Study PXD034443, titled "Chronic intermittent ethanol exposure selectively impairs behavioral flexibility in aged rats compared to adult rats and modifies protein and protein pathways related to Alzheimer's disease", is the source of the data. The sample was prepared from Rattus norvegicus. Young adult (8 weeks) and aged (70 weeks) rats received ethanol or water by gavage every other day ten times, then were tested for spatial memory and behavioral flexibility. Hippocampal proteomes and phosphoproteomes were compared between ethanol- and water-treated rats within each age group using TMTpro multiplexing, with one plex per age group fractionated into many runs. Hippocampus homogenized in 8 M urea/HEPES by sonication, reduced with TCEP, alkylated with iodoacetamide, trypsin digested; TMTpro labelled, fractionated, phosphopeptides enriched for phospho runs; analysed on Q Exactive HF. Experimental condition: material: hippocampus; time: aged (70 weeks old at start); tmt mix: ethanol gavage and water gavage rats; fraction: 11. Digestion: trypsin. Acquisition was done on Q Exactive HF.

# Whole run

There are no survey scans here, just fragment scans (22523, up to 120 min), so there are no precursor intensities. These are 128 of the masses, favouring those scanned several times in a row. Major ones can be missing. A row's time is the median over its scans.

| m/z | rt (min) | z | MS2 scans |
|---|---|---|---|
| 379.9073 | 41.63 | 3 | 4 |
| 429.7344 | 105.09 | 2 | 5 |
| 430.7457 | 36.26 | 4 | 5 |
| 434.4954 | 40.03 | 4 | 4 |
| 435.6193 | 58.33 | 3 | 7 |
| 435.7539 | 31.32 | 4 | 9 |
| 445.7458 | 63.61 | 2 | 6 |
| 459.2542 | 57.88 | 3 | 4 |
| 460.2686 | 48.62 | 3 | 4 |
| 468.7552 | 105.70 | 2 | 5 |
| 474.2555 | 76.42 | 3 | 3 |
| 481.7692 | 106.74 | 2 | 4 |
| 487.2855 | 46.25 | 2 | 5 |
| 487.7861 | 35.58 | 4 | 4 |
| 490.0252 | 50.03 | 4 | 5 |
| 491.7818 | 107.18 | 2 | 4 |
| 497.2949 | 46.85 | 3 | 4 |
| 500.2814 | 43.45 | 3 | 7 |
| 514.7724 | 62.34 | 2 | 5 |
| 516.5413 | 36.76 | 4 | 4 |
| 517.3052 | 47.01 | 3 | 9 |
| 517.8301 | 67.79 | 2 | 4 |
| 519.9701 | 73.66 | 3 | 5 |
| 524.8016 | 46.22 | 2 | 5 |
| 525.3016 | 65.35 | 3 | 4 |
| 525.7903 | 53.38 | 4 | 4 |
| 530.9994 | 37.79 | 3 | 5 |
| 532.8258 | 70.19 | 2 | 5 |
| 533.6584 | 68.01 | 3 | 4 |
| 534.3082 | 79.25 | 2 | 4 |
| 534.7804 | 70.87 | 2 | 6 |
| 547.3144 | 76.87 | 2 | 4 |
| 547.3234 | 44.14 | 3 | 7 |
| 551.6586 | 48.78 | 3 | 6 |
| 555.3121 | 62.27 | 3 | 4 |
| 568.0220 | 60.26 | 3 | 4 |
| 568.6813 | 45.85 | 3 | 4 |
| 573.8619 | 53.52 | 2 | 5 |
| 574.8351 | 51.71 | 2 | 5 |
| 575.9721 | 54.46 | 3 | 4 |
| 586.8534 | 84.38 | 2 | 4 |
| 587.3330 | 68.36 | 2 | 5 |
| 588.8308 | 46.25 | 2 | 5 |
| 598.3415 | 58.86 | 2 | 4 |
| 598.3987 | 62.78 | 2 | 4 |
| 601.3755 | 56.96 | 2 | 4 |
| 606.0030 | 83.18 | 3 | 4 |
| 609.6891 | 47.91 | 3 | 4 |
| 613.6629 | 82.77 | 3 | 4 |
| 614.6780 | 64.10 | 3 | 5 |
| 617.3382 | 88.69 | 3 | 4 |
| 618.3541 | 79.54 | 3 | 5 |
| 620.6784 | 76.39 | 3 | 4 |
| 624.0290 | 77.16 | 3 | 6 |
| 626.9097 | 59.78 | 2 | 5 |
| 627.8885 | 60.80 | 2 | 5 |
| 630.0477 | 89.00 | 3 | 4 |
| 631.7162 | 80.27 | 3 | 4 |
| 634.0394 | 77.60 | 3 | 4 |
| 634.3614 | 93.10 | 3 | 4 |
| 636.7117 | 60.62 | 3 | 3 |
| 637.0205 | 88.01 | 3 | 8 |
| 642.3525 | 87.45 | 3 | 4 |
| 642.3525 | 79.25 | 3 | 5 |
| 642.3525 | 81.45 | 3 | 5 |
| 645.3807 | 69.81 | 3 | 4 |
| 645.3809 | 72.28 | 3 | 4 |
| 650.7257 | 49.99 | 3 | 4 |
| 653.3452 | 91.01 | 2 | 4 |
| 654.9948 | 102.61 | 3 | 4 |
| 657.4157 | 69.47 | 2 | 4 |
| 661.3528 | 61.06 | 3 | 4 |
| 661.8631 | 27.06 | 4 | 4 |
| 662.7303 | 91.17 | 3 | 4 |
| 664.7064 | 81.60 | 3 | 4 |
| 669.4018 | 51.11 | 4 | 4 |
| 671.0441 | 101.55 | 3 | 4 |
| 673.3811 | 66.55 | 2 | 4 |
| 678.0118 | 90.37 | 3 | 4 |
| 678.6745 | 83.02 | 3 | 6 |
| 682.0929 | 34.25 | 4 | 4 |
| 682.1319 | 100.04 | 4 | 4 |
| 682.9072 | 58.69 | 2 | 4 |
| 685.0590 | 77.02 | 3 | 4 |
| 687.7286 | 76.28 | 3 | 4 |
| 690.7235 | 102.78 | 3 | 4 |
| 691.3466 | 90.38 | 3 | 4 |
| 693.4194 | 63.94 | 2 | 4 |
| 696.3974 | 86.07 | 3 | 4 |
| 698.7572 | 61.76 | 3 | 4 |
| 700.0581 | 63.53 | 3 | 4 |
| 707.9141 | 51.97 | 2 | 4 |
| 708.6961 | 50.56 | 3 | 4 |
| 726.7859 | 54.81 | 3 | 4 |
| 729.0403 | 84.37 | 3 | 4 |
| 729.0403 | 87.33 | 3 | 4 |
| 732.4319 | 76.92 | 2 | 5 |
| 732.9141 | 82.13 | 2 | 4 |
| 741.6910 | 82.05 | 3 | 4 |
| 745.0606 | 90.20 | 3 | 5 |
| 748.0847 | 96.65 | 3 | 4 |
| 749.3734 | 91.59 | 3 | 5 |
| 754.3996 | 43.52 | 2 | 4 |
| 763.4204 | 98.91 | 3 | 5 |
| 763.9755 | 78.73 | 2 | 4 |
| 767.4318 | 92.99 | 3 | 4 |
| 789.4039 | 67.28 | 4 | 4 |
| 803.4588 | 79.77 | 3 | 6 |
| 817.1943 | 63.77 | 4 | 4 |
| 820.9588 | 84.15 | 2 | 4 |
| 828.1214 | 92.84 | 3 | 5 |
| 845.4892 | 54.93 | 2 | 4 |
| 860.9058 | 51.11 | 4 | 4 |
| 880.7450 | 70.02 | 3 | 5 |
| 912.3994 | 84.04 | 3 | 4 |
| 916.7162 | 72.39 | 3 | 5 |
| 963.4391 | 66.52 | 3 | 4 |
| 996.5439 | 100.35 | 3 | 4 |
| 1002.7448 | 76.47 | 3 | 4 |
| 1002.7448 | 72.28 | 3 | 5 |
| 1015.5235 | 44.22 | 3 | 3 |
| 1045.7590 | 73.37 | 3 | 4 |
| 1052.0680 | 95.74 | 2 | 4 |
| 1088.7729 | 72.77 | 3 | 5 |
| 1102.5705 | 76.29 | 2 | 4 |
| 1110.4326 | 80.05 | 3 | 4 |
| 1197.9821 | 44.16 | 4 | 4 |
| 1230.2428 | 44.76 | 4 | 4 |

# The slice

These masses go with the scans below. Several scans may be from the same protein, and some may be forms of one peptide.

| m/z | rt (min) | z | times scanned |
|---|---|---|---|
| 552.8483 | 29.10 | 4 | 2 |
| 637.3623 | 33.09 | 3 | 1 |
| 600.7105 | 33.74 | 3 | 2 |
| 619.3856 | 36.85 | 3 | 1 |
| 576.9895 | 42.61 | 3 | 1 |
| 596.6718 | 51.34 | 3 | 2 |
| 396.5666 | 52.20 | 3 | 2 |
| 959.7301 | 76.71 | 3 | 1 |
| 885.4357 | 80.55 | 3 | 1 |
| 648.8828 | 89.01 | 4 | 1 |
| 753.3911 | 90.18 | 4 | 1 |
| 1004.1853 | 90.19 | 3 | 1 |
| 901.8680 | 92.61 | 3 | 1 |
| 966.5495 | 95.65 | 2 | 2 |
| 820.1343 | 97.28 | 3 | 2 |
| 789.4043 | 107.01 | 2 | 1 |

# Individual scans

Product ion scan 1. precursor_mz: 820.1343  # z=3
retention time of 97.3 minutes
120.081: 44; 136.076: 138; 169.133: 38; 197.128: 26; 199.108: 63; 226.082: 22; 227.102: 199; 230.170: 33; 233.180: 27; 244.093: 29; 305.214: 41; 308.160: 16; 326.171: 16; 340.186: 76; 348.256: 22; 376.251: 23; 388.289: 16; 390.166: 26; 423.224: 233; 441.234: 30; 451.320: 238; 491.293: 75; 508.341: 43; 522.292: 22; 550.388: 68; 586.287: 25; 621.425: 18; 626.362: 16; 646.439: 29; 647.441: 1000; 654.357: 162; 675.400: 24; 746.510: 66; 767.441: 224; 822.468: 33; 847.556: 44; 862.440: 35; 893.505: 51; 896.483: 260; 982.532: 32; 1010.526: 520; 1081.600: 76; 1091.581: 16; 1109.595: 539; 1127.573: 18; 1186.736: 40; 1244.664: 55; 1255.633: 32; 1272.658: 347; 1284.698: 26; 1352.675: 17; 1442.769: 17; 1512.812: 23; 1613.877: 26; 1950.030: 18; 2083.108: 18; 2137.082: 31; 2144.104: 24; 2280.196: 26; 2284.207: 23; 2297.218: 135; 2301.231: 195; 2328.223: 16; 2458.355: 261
Peak annotations:
y1 +K[TMTpro]: 451.320
y2 +V: 550.388
y3 +P: 647.441
y4 +V: 746.510
y5 +T: 847.556
y8 +PEL: 1186.736
y9 2+ +Y: 675.400
b1 +[TMTpro]-W: 491.293
b2 +Y: 654.357
b3 +L: 767.441
b4 +E: 896.483
b5 +N: 1010.526
b6 +V: 1109.595
b7 +Y: 1272.658
b6-H2O: 1091.581
b7-NH3: 1255.633
b8-NH3: 1352.675
a2: 626.362
a5: 982.532
a6: 1081.600
a7: 1244.664
internal-VP-CO: 169.133
internal-VP: 197.128
internal-PE-CO: 199.108
internal-EN-H2O: 226.082
internal-PE: 227.102
internal-EN: 244.093
internal-PEL: 340.186
internal-YPE: 390.166
internal-PELT: 441.234
imm Y: 136.076
cleaved tag: 305.214
Peptide call: [TMTpro]-WYLENVYPELTVPVK[TMTpro] (confident, 99%)
From: Polypeptide N-acetylgalactosaminyltransferase (Galnt16, F1LQN1)

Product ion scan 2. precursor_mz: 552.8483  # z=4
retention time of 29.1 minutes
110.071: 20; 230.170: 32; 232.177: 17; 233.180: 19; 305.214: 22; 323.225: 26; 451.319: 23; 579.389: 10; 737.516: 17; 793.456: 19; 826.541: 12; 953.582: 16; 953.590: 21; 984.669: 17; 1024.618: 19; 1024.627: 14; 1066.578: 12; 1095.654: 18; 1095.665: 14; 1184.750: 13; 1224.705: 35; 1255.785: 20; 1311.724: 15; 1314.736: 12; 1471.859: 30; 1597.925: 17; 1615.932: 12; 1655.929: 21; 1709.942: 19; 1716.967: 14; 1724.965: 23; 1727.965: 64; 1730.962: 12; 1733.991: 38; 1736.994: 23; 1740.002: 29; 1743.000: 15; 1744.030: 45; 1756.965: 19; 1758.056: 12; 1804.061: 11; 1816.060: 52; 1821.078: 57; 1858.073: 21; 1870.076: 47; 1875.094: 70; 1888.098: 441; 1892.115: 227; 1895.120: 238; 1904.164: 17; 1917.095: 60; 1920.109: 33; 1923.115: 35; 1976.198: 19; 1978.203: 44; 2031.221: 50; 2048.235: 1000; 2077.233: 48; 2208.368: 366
Peak annotations:
y1 +K[TMTpro]: 451.319
y3 +TK[TMTpro]: 984.669
y5 +AE: 1184.750
y6 +A: 1255.785
y8 +SE: 1471.859
b1 +[TMTpro]-K[TMTpro]: 737.516
b3 +SE: 953.590
b4 +A: 1024.627
b5 +A: 1095.665
b6 +E: 1224.705
b8 +TK[TMTpro]: 1758.056
prec: 2208.368
cleaved tag: 305.214
Peptide call: [TMTpro]-K[TMTpro]SEAAETK[TMTpro]K[TMTpro] (probable, 90%)
From: MAP7 domain-containing protein 1 (Map7d1, A0A8I5ZM56)

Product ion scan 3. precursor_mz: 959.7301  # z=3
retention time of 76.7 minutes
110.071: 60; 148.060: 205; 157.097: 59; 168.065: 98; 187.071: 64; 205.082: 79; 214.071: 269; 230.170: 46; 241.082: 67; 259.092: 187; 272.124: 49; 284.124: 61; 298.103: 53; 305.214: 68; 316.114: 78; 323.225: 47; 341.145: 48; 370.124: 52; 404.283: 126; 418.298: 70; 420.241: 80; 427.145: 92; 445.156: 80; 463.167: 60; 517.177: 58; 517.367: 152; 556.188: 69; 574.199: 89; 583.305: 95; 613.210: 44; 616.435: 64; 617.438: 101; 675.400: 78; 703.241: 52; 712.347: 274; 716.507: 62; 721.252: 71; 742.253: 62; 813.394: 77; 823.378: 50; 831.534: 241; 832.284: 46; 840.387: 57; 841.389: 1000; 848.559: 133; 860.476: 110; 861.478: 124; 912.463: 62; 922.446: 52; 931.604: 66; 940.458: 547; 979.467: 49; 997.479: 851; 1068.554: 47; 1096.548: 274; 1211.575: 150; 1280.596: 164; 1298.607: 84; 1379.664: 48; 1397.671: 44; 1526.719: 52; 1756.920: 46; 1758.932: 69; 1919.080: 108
Peak annotations: no assignments
Peptide call: no confident match

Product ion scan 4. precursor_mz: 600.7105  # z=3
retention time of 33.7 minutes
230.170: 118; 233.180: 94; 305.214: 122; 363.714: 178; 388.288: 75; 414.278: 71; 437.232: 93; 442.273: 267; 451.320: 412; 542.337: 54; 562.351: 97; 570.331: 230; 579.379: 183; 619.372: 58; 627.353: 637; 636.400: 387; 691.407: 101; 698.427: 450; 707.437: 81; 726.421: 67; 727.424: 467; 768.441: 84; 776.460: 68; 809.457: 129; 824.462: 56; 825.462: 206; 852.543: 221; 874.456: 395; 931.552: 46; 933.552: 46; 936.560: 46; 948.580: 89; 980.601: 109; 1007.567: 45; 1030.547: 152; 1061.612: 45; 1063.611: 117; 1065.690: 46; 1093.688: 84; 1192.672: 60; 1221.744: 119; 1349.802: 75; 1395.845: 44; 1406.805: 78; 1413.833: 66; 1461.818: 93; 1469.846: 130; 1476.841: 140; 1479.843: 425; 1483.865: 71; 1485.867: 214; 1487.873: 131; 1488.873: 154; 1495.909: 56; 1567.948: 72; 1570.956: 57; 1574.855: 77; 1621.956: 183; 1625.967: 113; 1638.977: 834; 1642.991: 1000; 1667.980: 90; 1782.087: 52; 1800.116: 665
Peak annotations:
y1 +K[TMTpro]: 451.320
y2 +Q: 579.379
y3 +Q: 707.437
y5 +QL: 948.580
y6 +D: 1063.611
b2 +[TMTpro]-K[TMTpro]D: 852.543
b3 +Q: 980.601
b4 +L: 1093.688
b5 +Q: 1221.744
b6 +Q: 1349.802
y2-NH3: 562.351
y5-NH3: 931.552
a4: 1065.690
prec: 1800.116
cleaved tag: 305.214
Peptide call: [TMTpro]-K[TMTpro]DQLQQK[TMTpro] (probable, 90%)
From: WD repeat-containing protein 18 (Wdr18, Q499N3)

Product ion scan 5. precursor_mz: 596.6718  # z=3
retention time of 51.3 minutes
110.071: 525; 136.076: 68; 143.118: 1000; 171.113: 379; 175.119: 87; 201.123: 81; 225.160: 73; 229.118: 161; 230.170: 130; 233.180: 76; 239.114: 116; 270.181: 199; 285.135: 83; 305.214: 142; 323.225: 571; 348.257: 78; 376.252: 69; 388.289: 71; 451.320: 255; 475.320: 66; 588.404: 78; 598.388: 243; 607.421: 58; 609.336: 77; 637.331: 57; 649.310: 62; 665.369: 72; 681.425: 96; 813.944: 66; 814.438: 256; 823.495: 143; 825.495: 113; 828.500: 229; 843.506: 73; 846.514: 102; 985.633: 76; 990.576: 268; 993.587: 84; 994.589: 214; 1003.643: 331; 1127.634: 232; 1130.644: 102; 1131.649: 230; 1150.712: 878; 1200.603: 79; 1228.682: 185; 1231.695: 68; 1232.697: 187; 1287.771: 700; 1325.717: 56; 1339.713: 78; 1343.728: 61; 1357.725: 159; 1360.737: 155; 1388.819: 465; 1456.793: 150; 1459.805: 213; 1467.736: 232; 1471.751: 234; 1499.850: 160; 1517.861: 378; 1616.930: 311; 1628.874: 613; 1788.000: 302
Peak annotations:
y1 +R: 175.119
y2 +K[TMTpro]: 607.421
y4 +SE: 823.495
y7 +MMD: 1200.603
b1 +[TMTpro]-A: 376.252
b2 +V: 475.320
b3 +L: 588.404
a1: 348.257
prec: 1788.000
cleaved tag: 305.214
Peptide call: [TMTpro]-AVLMMDSEK[TMTpro]R (probable, 90%)
From: E3 ubiquitin-protein ligase NEDD4 (Nedd4, Q62940)

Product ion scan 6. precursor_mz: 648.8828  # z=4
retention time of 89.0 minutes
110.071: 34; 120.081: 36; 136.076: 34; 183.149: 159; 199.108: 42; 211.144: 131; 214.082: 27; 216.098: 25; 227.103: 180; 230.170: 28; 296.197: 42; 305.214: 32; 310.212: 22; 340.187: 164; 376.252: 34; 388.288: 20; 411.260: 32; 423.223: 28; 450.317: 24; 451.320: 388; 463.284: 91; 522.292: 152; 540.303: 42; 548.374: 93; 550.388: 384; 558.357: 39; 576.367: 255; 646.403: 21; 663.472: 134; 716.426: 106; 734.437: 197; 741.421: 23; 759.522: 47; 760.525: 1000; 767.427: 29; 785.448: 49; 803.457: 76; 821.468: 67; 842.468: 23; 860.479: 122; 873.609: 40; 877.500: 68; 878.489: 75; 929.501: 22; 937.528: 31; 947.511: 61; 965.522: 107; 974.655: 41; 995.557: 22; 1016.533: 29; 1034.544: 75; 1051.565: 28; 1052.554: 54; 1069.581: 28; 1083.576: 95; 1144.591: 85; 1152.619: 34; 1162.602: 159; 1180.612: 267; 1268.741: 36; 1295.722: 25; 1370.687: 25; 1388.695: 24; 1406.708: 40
Peak annotations:
y1 +K[TMTpro]: 451.320
y2 +V: 550.388
y3 +L: 663.472
y4 +P: 760.525
y5 +I: 873.609
y6 +T: 974.655
b1 +[TMTpro]-A: 376.252
b2 +S: 463.284
b3 +L: 576.367
b5 +AS: 734.437
b6 +S: 821.468
b7 +G: 878.489
b8 +S: 965.522
b9 +S: 1052.554
b10 +Q: 1180.612
b12 +PE: 1406.708
b3-H2O: 558.357
b5-H2O: 716.426
b6-H2O: 803.457
b7-H2O: 860.479
b8-H2O: 947.511
b9-H2O: 1034.544
b10-H2O: 1162.602
b12-H2O: 1388.695
a3: 548.374
a8: 937.528
a10: 1152.619
internal-IP-CO: 183.149
internal-PE-CO: 199.108
internal-IP: 211.144
internal-SQ: 216.098
internal-PE: 227.103
internal-PLV: 310.212
internal-PEL: 340.187
internal-VTIP: 411.260
internal-PELVT: 540.303
cleaved tag: 305.214
Peptide call: [TMTpro]-ASLASSGSSQPELVTIPLVK[TMTpro] (confident, 99%)
From: Membrane-associated guanylate kinase, WW and PDZ domain-containing protein 3 (Magi3, Q9JK71)

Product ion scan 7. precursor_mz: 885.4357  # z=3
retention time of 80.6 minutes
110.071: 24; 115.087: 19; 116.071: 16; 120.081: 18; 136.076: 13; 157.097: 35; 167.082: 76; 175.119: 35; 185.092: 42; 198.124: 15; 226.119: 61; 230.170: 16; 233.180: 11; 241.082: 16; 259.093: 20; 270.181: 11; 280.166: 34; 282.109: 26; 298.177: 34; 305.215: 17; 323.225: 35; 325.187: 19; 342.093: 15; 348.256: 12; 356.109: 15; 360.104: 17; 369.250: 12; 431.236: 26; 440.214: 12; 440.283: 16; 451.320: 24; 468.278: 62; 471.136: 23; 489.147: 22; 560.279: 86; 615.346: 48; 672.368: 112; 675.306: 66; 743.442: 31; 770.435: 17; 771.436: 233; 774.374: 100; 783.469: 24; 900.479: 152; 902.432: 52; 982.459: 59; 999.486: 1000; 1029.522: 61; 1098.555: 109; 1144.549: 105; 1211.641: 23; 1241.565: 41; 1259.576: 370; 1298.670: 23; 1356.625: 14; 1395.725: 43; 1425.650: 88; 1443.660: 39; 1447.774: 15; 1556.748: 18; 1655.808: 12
Peak annotations:
y1 +R: 175.119
y3 +QQ: 431.236
y4 +E: 560.279
y5 +D: 675.306
y6 +V: 774.374
y7 +Q: 902.432
y8 +P: 999.486
y9 +V: 1098.555
y10 +L: 1211.641
y11 +S: 1298.670
y12 +P: 1395.725
b1 +[TMTpro]-Y: 468.278
b2 +F: 615.346
b3 +G: 672.368
b4 +V: 771.436
b5 +E: 900.479
b6 +E: 1029.522
b7 +D: 1144.549
b8 +D: 1259.576
b9 +P: 1356.625
b10 +S: 1443.660
b11 +L: 1556.748
b12 +V: 1655.808
y8-NH3: 982.459
b8-H2O: 1241.565
b10-H2O: 1425.650
a1: 440.283
a4: 743.442
internal-GV: 157.097
internal-PS-H2O: 167.082
internal-PS: 185.092
internal-PQ-CO: 198.124
internal-PQ: 226.119
internal-EE-H2O: 241.082
internal-EE: 259.093
internal-PSL-H2O: 280.166
internal-PSL: 298.177
internal-VPQ: 325.187
internal-EDD-H2O: 342.093
internal-EDD: 360.104
internal-PQVD: 440.214
internal-EEDD: 489.147
imm F: 120.081
imm Y: 136.076
cleaved tag: 305.215
Peptide call: [TMTpro]-YFGVEEDDPSLVPQVDEQQR (confident, 99%)
From: Importin subunit alpha-6 (Kpna5, Q56R16)

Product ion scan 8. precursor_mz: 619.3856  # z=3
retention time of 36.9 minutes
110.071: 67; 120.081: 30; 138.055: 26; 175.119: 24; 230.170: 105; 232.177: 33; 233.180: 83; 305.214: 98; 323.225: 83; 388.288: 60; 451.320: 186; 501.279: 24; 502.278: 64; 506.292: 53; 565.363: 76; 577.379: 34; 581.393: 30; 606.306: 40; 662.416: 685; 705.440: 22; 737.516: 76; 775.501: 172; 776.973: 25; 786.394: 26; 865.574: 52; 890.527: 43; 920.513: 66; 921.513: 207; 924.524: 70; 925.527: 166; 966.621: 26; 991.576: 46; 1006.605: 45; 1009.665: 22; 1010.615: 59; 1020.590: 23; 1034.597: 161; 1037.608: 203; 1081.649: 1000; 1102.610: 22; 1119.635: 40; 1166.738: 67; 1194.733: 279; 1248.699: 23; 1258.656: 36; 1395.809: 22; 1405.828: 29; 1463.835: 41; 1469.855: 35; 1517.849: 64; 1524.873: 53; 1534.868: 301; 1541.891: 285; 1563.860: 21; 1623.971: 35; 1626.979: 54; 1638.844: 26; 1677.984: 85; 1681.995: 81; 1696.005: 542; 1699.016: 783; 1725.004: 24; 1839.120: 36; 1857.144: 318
Peak annotations:
y1 +K[TMTpro]: 451.320
y2 +N: 565.363
y3 +P: 662.416
y4 +I: 775.501
y5 +D: 890.527
y6 +T: 991.576
y7 +Q: 1119.635
b1 +[TMTpro]-K[TMTpro]: 737.516
b2 +Q: 865.574
b3 +T: 966.621
b4 +D: 1081.649
b5 +I: 1194.733
b7 +PN: 1405.828
y7-NH3: 1102.610
a5: 1166.738
cleaved tag: 305.214
Peptide call: [TMTpro]-K[TMTpro]QTDIPNK[TMTpro] (confident, 99%)
From: E3 ubiquitin-protein ligase NEDD4 (Nedd4, Q62940)

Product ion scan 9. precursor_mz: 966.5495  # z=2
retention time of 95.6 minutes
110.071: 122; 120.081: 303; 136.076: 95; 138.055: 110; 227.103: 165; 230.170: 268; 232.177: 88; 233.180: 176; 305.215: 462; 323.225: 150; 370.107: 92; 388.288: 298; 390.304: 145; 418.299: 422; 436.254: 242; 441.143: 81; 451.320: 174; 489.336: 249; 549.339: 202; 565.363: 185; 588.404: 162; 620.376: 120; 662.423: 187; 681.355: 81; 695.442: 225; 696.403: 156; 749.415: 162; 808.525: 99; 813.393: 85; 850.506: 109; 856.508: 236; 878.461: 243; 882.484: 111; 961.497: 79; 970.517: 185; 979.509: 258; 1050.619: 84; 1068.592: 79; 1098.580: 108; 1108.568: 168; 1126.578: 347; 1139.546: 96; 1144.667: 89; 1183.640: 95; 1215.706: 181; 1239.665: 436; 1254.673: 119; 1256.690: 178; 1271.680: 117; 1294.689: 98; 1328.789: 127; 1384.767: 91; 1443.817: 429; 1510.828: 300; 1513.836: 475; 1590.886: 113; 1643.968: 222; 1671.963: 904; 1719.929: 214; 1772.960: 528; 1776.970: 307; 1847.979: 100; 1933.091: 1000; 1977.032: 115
Peak annotations:
y1 +K[TMTpro]: 451.320
y3 +GG: 565.363
y4 +M: 696.403
y5 +W: 882.484
y8 +TIS: 1183.640
b1 +[TMTpro]-M: 436.254
b2 +I: 549.339
b3 +L: 662.423
b5 +ST: 850.506
b7 +IS: 1050.619
cleaved tag: 305.215
Peptide call: [TMTpro]-MILSTISWMGGK[TMTpro] (probable, 90%)
From: Cell cycle control protein 50A (Tmem30a, Q6AY41)

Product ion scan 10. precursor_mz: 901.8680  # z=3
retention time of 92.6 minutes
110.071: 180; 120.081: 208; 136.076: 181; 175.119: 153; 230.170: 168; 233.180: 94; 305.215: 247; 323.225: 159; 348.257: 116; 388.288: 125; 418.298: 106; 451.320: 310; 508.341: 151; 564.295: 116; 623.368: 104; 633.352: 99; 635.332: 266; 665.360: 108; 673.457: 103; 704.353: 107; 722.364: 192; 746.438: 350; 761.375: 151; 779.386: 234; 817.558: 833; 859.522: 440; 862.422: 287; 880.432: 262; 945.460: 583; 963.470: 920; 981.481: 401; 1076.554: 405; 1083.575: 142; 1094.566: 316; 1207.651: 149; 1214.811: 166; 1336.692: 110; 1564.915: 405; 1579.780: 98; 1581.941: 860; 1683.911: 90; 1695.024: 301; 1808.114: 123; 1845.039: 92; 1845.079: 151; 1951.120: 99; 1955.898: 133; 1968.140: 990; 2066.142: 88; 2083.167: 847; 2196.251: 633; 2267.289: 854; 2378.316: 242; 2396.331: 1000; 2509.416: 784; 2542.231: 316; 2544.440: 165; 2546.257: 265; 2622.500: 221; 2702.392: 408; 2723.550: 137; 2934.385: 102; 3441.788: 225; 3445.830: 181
Peak annotations:
y1 +K[TMTpro]: 451.320
y5: 1214.811
y11: 1845.079
b4: 633.352
b5 +L: 746.438
b6 +L: 859.522
a1: 348.257
imm F: 120.081
cleaved tag: 305.215
Peptide call: [TMTpro]-AAEGLLPFAEADAFLK[TMTpro]K[TMTpro] (probable, 90%)
From: MAP7 domain-containing protein 1 (Map7d1, A0A8I5ZM56)
Another precursor seems to contribute: [TMTpro]-DGSASGTTLLEALDC[Carbamidomethyl]ILPPTRPTDK[TMTpro]PLR/4 at m/z 901.50, with y1 175.119, b3 564.295, b4 635.332, b5 722.364, b6 779.386, y4 817.558, b7 880.432, b8 981.481, b9 1094.566, b10 1207.651, b11 1336.692, y11 1581.941, y12 1695.024, y13 1808.114, y14 1968.140, y15 2083.167, y16 2196.251, y17 2267.289, y18 2396.331, y19 2509.416, y20 2622.500, y21 2723.550

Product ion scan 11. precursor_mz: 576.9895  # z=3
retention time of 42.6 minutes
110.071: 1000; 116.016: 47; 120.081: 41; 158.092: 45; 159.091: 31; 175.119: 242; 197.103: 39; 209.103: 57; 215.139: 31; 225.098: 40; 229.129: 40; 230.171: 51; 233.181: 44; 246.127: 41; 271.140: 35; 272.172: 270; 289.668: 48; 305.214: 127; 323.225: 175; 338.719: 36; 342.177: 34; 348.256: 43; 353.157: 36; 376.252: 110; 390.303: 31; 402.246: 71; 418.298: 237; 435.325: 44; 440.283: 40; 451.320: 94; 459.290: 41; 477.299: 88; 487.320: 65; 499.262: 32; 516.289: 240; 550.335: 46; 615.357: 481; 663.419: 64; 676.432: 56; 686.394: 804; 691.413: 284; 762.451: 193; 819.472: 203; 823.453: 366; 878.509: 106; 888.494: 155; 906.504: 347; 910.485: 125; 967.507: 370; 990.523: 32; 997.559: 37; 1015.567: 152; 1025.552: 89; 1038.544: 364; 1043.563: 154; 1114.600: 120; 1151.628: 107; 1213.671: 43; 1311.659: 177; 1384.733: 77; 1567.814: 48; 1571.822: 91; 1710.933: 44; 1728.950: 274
Peak annotations:
y1 +R: 175.119
y4 +GVA: 402.246
y5 +N: 516.289
y6 +V: 615.357
y7 +A: 686.394
y8 +H: 823.453
y9 +S: 910.485
y10 +G: 967.507
y11 +A: 1038.544
y12 +I: 1151.628
y13 +C[Carbamidomethyl]: 1311.659
b1 +[TMTpro]-L: 418.298
b3 +C[Carbamidomethyl]I: 691.413
b4 +A: 762.451
b5 +G: 819.472
b6 +S: 906.504
b7 +H: 1043.563
b8 +A: 1114.600
b9 +V: 1213.671
b11 +NG: 1384.733
y1-NH3: 158.092
y2-NH3: 229.129
y5-NH3: 499.262
b6-H2O: 888.494
b7-H2O: 1025.552
a1: 390.303
a2: 550.335
a3: 663.419
a6: 878.509
a7: 1015.567
prec: 1728.950
internal-SH-CO: 197.103
internal-HA: 209.103
internal-SH: 225.098
internal-VNG: 271.140
internal-AVNG: 342.177
internal-AGSH: 353.157
imm H: 110.071
cleaved tag: 305.214
Peptide call: [TMTpro]-LC[Carbamidomethyl]IAGSHAVNGVAR (confident, 99%)
From: Glycogen phosphorylase, muscle form (Pygm, P09812)

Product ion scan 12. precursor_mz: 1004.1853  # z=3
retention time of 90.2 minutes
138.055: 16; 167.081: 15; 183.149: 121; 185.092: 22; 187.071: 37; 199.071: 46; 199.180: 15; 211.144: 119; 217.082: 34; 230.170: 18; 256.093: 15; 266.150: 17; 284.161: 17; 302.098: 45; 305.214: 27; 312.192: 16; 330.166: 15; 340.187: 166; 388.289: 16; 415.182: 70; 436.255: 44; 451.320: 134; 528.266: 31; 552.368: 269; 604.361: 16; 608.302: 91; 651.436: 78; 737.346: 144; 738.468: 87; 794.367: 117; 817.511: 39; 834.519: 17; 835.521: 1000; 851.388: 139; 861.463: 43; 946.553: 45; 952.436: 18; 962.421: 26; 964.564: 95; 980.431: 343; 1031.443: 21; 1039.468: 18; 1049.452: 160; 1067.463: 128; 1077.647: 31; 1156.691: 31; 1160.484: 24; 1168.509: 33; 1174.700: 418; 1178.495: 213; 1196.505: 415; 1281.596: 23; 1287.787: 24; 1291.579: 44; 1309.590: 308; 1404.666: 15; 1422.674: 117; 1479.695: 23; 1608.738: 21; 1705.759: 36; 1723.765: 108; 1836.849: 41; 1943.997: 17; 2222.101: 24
Peak annotations:
y1 +K[TMTpro]: 451.320
y2 +T: 552.368
y3 +V: 651.436
y4 +S: 738.468
y5 +P: 835.521
y6 +E: 964.564
y7 +L: 1077.647
y8 +P: 1174.700
y9 +L: 1287.787
b1 +[TMTpro]-M: 436.255
b3 +GD: 608.302
b4 +E: 737.346
b5 +G: 794.367
b6 +G: 851.388
b7 +E: 980.431
b8 +S: 1067.463
b9 +E: 1196.505
b10 +L: 1309.590
b11 +L: 1422.674
b12 +G: 1479.695
b13 +E: 1608.738
b14 +D: 1723.765
b15 +L: 1836.849
y5-H2O: 817.511
y6-H2O: 946.553
y8-H2O: 1156.691
b7-H2O: 962.421
b8-H2O: 1049.452
b9-H2O: 1178.495
b10-H2O: 1291.579
b11-H2O: 1404.666
b14-H2O: 1705.759
a7: 952.436
a8: 1039.468
a9: 1168.509
a10: 1281.596
internal-PS-H2O: 167.081
internal-LP-CO: 183.149
internal-PS: 185.092
internal-EG: 187.071
internal-ES-H2O: 199.071
internal-LP: 211.144
internal-ES: 217.082
internal-PSV-H2O: 266.150
internal-PSV: 284.161
internal-GDE: 302.098
internal-SEL: 330.166
internal-PLE: 340.187
internal-LGED: 415.182
cleaved tag: 305.214
Peptide call: [TMTpro]-MGDEGGESELLGEDLPLEPSVTK[TMTpro] (confident, 99%)
From: C-Jun-amino-terminal kinase-interacting protein 4 (Spag9, A0A8I5ZJK4)

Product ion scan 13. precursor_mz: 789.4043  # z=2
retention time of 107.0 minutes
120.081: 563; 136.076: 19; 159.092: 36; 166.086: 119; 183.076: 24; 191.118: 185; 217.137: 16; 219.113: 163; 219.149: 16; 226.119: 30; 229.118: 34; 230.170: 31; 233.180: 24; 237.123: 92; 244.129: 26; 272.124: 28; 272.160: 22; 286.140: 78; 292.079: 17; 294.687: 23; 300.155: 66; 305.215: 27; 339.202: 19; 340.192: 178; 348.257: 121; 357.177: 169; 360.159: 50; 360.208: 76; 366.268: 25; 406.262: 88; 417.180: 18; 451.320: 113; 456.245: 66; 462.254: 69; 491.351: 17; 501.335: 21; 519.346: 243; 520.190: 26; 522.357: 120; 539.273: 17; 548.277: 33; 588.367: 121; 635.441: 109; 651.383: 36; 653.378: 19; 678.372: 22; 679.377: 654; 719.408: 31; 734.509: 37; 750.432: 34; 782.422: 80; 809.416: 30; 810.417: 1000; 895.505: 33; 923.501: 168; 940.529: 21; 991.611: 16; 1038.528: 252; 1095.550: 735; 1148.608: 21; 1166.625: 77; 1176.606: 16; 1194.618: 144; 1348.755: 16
Peak annotations:
y1 +F: 166.086
y2 +A: 237.123
b1 +[TMTpro]-T: 406.262
b2 +I: 519.346
b3 +C[Carbamidomethyl]: 679.377
b4 +M: 810.417
b5 +L: 923.501
b6 +D: 1038.528
b7 +G: 1095.550
b8 +V: 1194.618
y2-H2O: 219.113
b2-H2O: 501.335
b8-H2O: 1176.606
a2: 491.351
a3: 651.383
a4: 782.422
a5: 895.505
a8: 1166.625
internal-LD: 229.118
internal-DGV: 272.124
internal-LDG: 286.140
internal-C[Carbamidomethyl]M: 292.079
internal-MLD: 360.159
internal-MLDG: 417.180
internal-C[Carbamidomethyl]MLD: 520.190
imm F: 120.081
cleaved tag: 305.215
Peptide call: [TMTpro]-TIC[Carbamidomethyl]MLDGVFAF (confident, 99%)
From: Asparagine synthetase [glutamine-hydrolyzing] (Asns, P49088)

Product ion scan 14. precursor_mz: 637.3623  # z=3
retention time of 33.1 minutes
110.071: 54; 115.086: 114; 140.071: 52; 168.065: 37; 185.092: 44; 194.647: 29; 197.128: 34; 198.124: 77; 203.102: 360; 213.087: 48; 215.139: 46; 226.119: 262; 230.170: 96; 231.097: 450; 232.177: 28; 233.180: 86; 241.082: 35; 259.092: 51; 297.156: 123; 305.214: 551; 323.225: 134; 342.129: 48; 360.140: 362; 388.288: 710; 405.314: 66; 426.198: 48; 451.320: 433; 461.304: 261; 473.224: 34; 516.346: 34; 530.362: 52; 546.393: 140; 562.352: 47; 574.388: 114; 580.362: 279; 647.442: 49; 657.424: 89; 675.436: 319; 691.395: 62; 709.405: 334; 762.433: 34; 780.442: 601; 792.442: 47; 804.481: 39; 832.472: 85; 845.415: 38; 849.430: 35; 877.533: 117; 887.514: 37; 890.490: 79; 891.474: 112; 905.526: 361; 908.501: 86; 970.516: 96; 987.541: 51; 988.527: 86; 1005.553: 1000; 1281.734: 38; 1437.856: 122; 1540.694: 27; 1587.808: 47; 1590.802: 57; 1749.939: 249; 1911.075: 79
Peak annotations:
y1 +K[TMTpro]: 451.320
y2 +E: 580.362
y3 +E: 709.405
y4 +A: 780.442
y5 +Q: 908.501
y6 +P: 1005.553
y7 +K[TMTpro]: 1437.856
b2 +TE: 231.097
b3 +E: 360.140
b4 +L: 473.224
b5 +K[TMTpro]: 905.526
y2-H2O: 562.352
y3-H2O: 691.395
y4-H2O: 762.433
y5-H2O: 890.490
y5-NH3: 891.474
y6-H2O: 987.541
y6-NH3: 988.527
b2-H2O: 213.087
b3-H2O: 342.129
b5-H2O: 887.514
a2: 203.102
a5: 877.533
internal-PQ-CO: 198.124
internal-PQ: 226.119
internal-EE-H2O: 241.082
internal-EE: 259.092
internal-PQA: 297.156
internal-PQAE: 426.198
internal-K[TMTpro]P: 530.362
internal-LK[TMTpro]: 546.393
internal-ELK[TMTpro]-H2O: 657.424
internal-ELK[TMTpro]: 675.436
internal-EELK[TMTpro]: 804.481
cleaved tag: 305.214
Peptide call: TEELK[TMTpro]PQAEEK[TMTpro] (confident, 99%)
From: G3BP stress granule assembly factor 2 (G3bp2, A0ABK0L449)

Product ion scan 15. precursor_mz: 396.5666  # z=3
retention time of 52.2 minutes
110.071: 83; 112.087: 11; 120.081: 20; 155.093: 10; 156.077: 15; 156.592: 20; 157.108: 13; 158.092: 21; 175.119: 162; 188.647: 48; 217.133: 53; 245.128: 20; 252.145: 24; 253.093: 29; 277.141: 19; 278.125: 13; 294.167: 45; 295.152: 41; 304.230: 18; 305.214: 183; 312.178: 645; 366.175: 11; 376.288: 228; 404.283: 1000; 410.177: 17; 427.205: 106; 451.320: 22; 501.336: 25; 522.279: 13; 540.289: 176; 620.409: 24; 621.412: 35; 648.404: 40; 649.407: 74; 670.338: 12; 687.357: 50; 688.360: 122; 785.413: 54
Peak annotations:
y1 +R: 175.119
y2 +H: 312.178
y2 2+: 156.592
y3 +D: 427.205
y4 +L: 540.289
y5 +F: 687.357
b1 +[TMTpro]-V: 404.283
b2 +P: 501.336
b3 +F: 648.404
y1-H2O: 157.108
y1-NH3: 158.092
y2-H2O: 294.167
y2-NH3: 295.152
y3-NH3: 410.177
y4-H2O: 522.279
a1: 376.288
a3: 620.409
internal-PF-CO: 217.133
internal-PF: 245.128
internal-DH: 253.093
internal-LDH: 366.175
imm H: 110.071
imm R-NH3: 112.087
imm F: 120.081
cleaved tag: 305.214
Peptide call: [TMTpro]-VPFLDHR (confident, 99%)
From: Asparagine synthetase [glutamine-hydrolyzing] (Asns, P49088)

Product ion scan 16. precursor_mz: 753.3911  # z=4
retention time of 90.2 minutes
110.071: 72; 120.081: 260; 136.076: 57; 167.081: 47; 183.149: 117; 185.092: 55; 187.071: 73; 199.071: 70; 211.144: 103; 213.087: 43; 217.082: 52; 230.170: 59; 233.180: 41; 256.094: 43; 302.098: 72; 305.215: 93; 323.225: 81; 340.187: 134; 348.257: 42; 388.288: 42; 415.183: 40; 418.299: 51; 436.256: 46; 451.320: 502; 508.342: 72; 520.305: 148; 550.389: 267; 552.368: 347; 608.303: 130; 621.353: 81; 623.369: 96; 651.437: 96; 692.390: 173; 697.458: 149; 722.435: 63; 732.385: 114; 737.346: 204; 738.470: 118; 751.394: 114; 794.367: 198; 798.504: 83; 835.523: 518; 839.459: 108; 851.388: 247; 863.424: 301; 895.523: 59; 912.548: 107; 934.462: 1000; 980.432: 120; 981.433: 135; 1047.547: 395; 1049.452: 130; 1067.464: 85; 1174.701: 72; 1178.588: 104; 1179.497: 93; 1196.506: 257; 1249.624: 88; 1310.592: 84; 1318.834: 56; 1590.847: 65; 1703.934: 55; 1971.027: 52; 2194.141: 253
The same neutral mass as scan 12, at another charge and at about the same time. Shared peaks include scan 12's b8, b9, y1, y2, y3, y4, y5 and y8.
Peak annotations:
y1 +K[TMTpro]: 451.320
y2 +T: 552.368
y3 +V: 651.437
y4 +S: 738.470
y5 +P: 835.523
y8 +PLE: 1174.701
b1 +[TMTpro]-M: 436.256
b3 +GD: 608.303
b4 +E: 737.346
b5 +G: 794.367
b6 +G: 851.388
b7 +E: 980.432
b8 +S: 1067.464
b9 +E: 1196.506
b8-H2O: 1049.452
internal-GDE: 302.098
internal-PLE: 340.187
internal-LGED: 415.183
cleaved tag: 305.215
b7 M+1: 981.433
Peptide call: [TMTpro]-MGDEGGESELLGEDLPLEPSVTK[TMTpro] (confident, 99%)
From: C-Jun-amino-terminal kinase-interacting protein 4 (Spag9, A0A8I5ZJK4)
Another precursor seems to contribute: [TMTpro]-SQPDMAIMAVNTFVK[TMTpro]/3 at m/z 754.08, with b2 520.305, y2 550.389, y3 697.458, b4 732.385, y4 798.504, b5 863.424, y5 912.548, b6 934.462, b7 1047.547, b8 1178.588, b9 1249.624

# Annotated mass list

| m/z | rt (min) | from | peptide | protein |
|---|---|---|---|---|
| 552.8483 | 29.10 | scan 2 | [TMTpro]-K[TMTpro]SEAAETK[TMTpro]K[TMTpro] | Map7d1 |
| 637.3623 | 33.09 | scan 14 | TEELK[TMTpro]PQAEEK[TMTpro] | G3bp2 |
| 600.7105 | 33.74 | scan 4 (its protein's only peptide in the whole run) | [TMTpro]-K[TMTpro]DQLQQK[TMTpro] | Wdr18 (rests on one peptide) |
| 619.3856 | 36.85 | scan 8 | [TMTpro]-K[TMTpro]QTDIPNK[TMTpro] | Nedd4 |
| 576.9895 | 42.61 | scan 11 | [TMTpro]-LC[Carbamidomethyl]IAGSHAVNGVAR | Pygm |
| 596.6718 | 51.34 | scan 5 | [TMTpro]-AVLMMDSEK[TMTpro]R | Nedd4 |
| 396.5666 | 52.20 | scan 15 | [TMTpro]-VPFLDHR | Asns |
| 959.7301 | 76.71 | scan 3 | no label | - |
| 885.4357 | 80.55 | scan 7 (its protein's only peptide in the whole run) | [TMTpro]-YFGVEEDDPSLVPQVDEQQR | Kpna5 (rests on one peptide) |
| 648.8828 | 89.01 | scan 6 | [TMTpro]-ASLASSGSSQPELVTIPLVK[TMTpro] | Magi3 |
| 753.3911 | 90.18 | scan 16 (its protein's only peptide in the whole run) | [TMTpro]-MGDEGGESELLGEDLPLEPSVTK[TMTpro] | Spag9 (rests on one peptide) |
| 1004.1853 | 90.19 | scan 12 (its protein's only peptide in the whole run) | [TMTpro]-MGDEGGESELLGEDLPLEPSVTK[TMTpro] | Spag9 (rests on one peptide) |
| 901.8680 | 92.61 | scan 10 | [TMTpro]-AAEGLLPFAEADAFLK[TMTpro]K[TMTpro] | Map7d1 |
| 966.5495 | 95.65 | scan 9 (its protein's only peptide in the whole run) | [TMTpro]-MILSTISWMGGK[TMTpro] | Tmem30a (rests on one peptide) |
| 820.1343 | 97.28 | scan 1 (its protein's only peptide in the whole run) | [TMTpro]-WYLENVYPELTVPVK[TMTpro] | Galnt16 (rests on one peptide) |
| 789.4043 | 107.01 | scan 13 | [TMTpro]-TIC[Carbamidomethyl]MLDGVFAF | Asns |

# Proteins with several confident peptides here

- Scans 2 and 10: 2 peptides of MAP7 domain-containing protein 1 (Map7d1, A0A8I5ZM56). These scans cover residues 730-738 and 821-837 of its 849 residues.
- Scans 5 and 8: 2 peptides of E3 ubiquitin-protein ligase NEDD4 (Nedd4, Q62940). These scans cover residues 521-528 and 798-807 of its 887 residues.
- Scans 13 and 15: 2 peptides of Asparagine synthetase [glutamine-hydrolyzing] (Asns, P49088). These scans cover residues 113-123 and 418-424 of its 561 residues.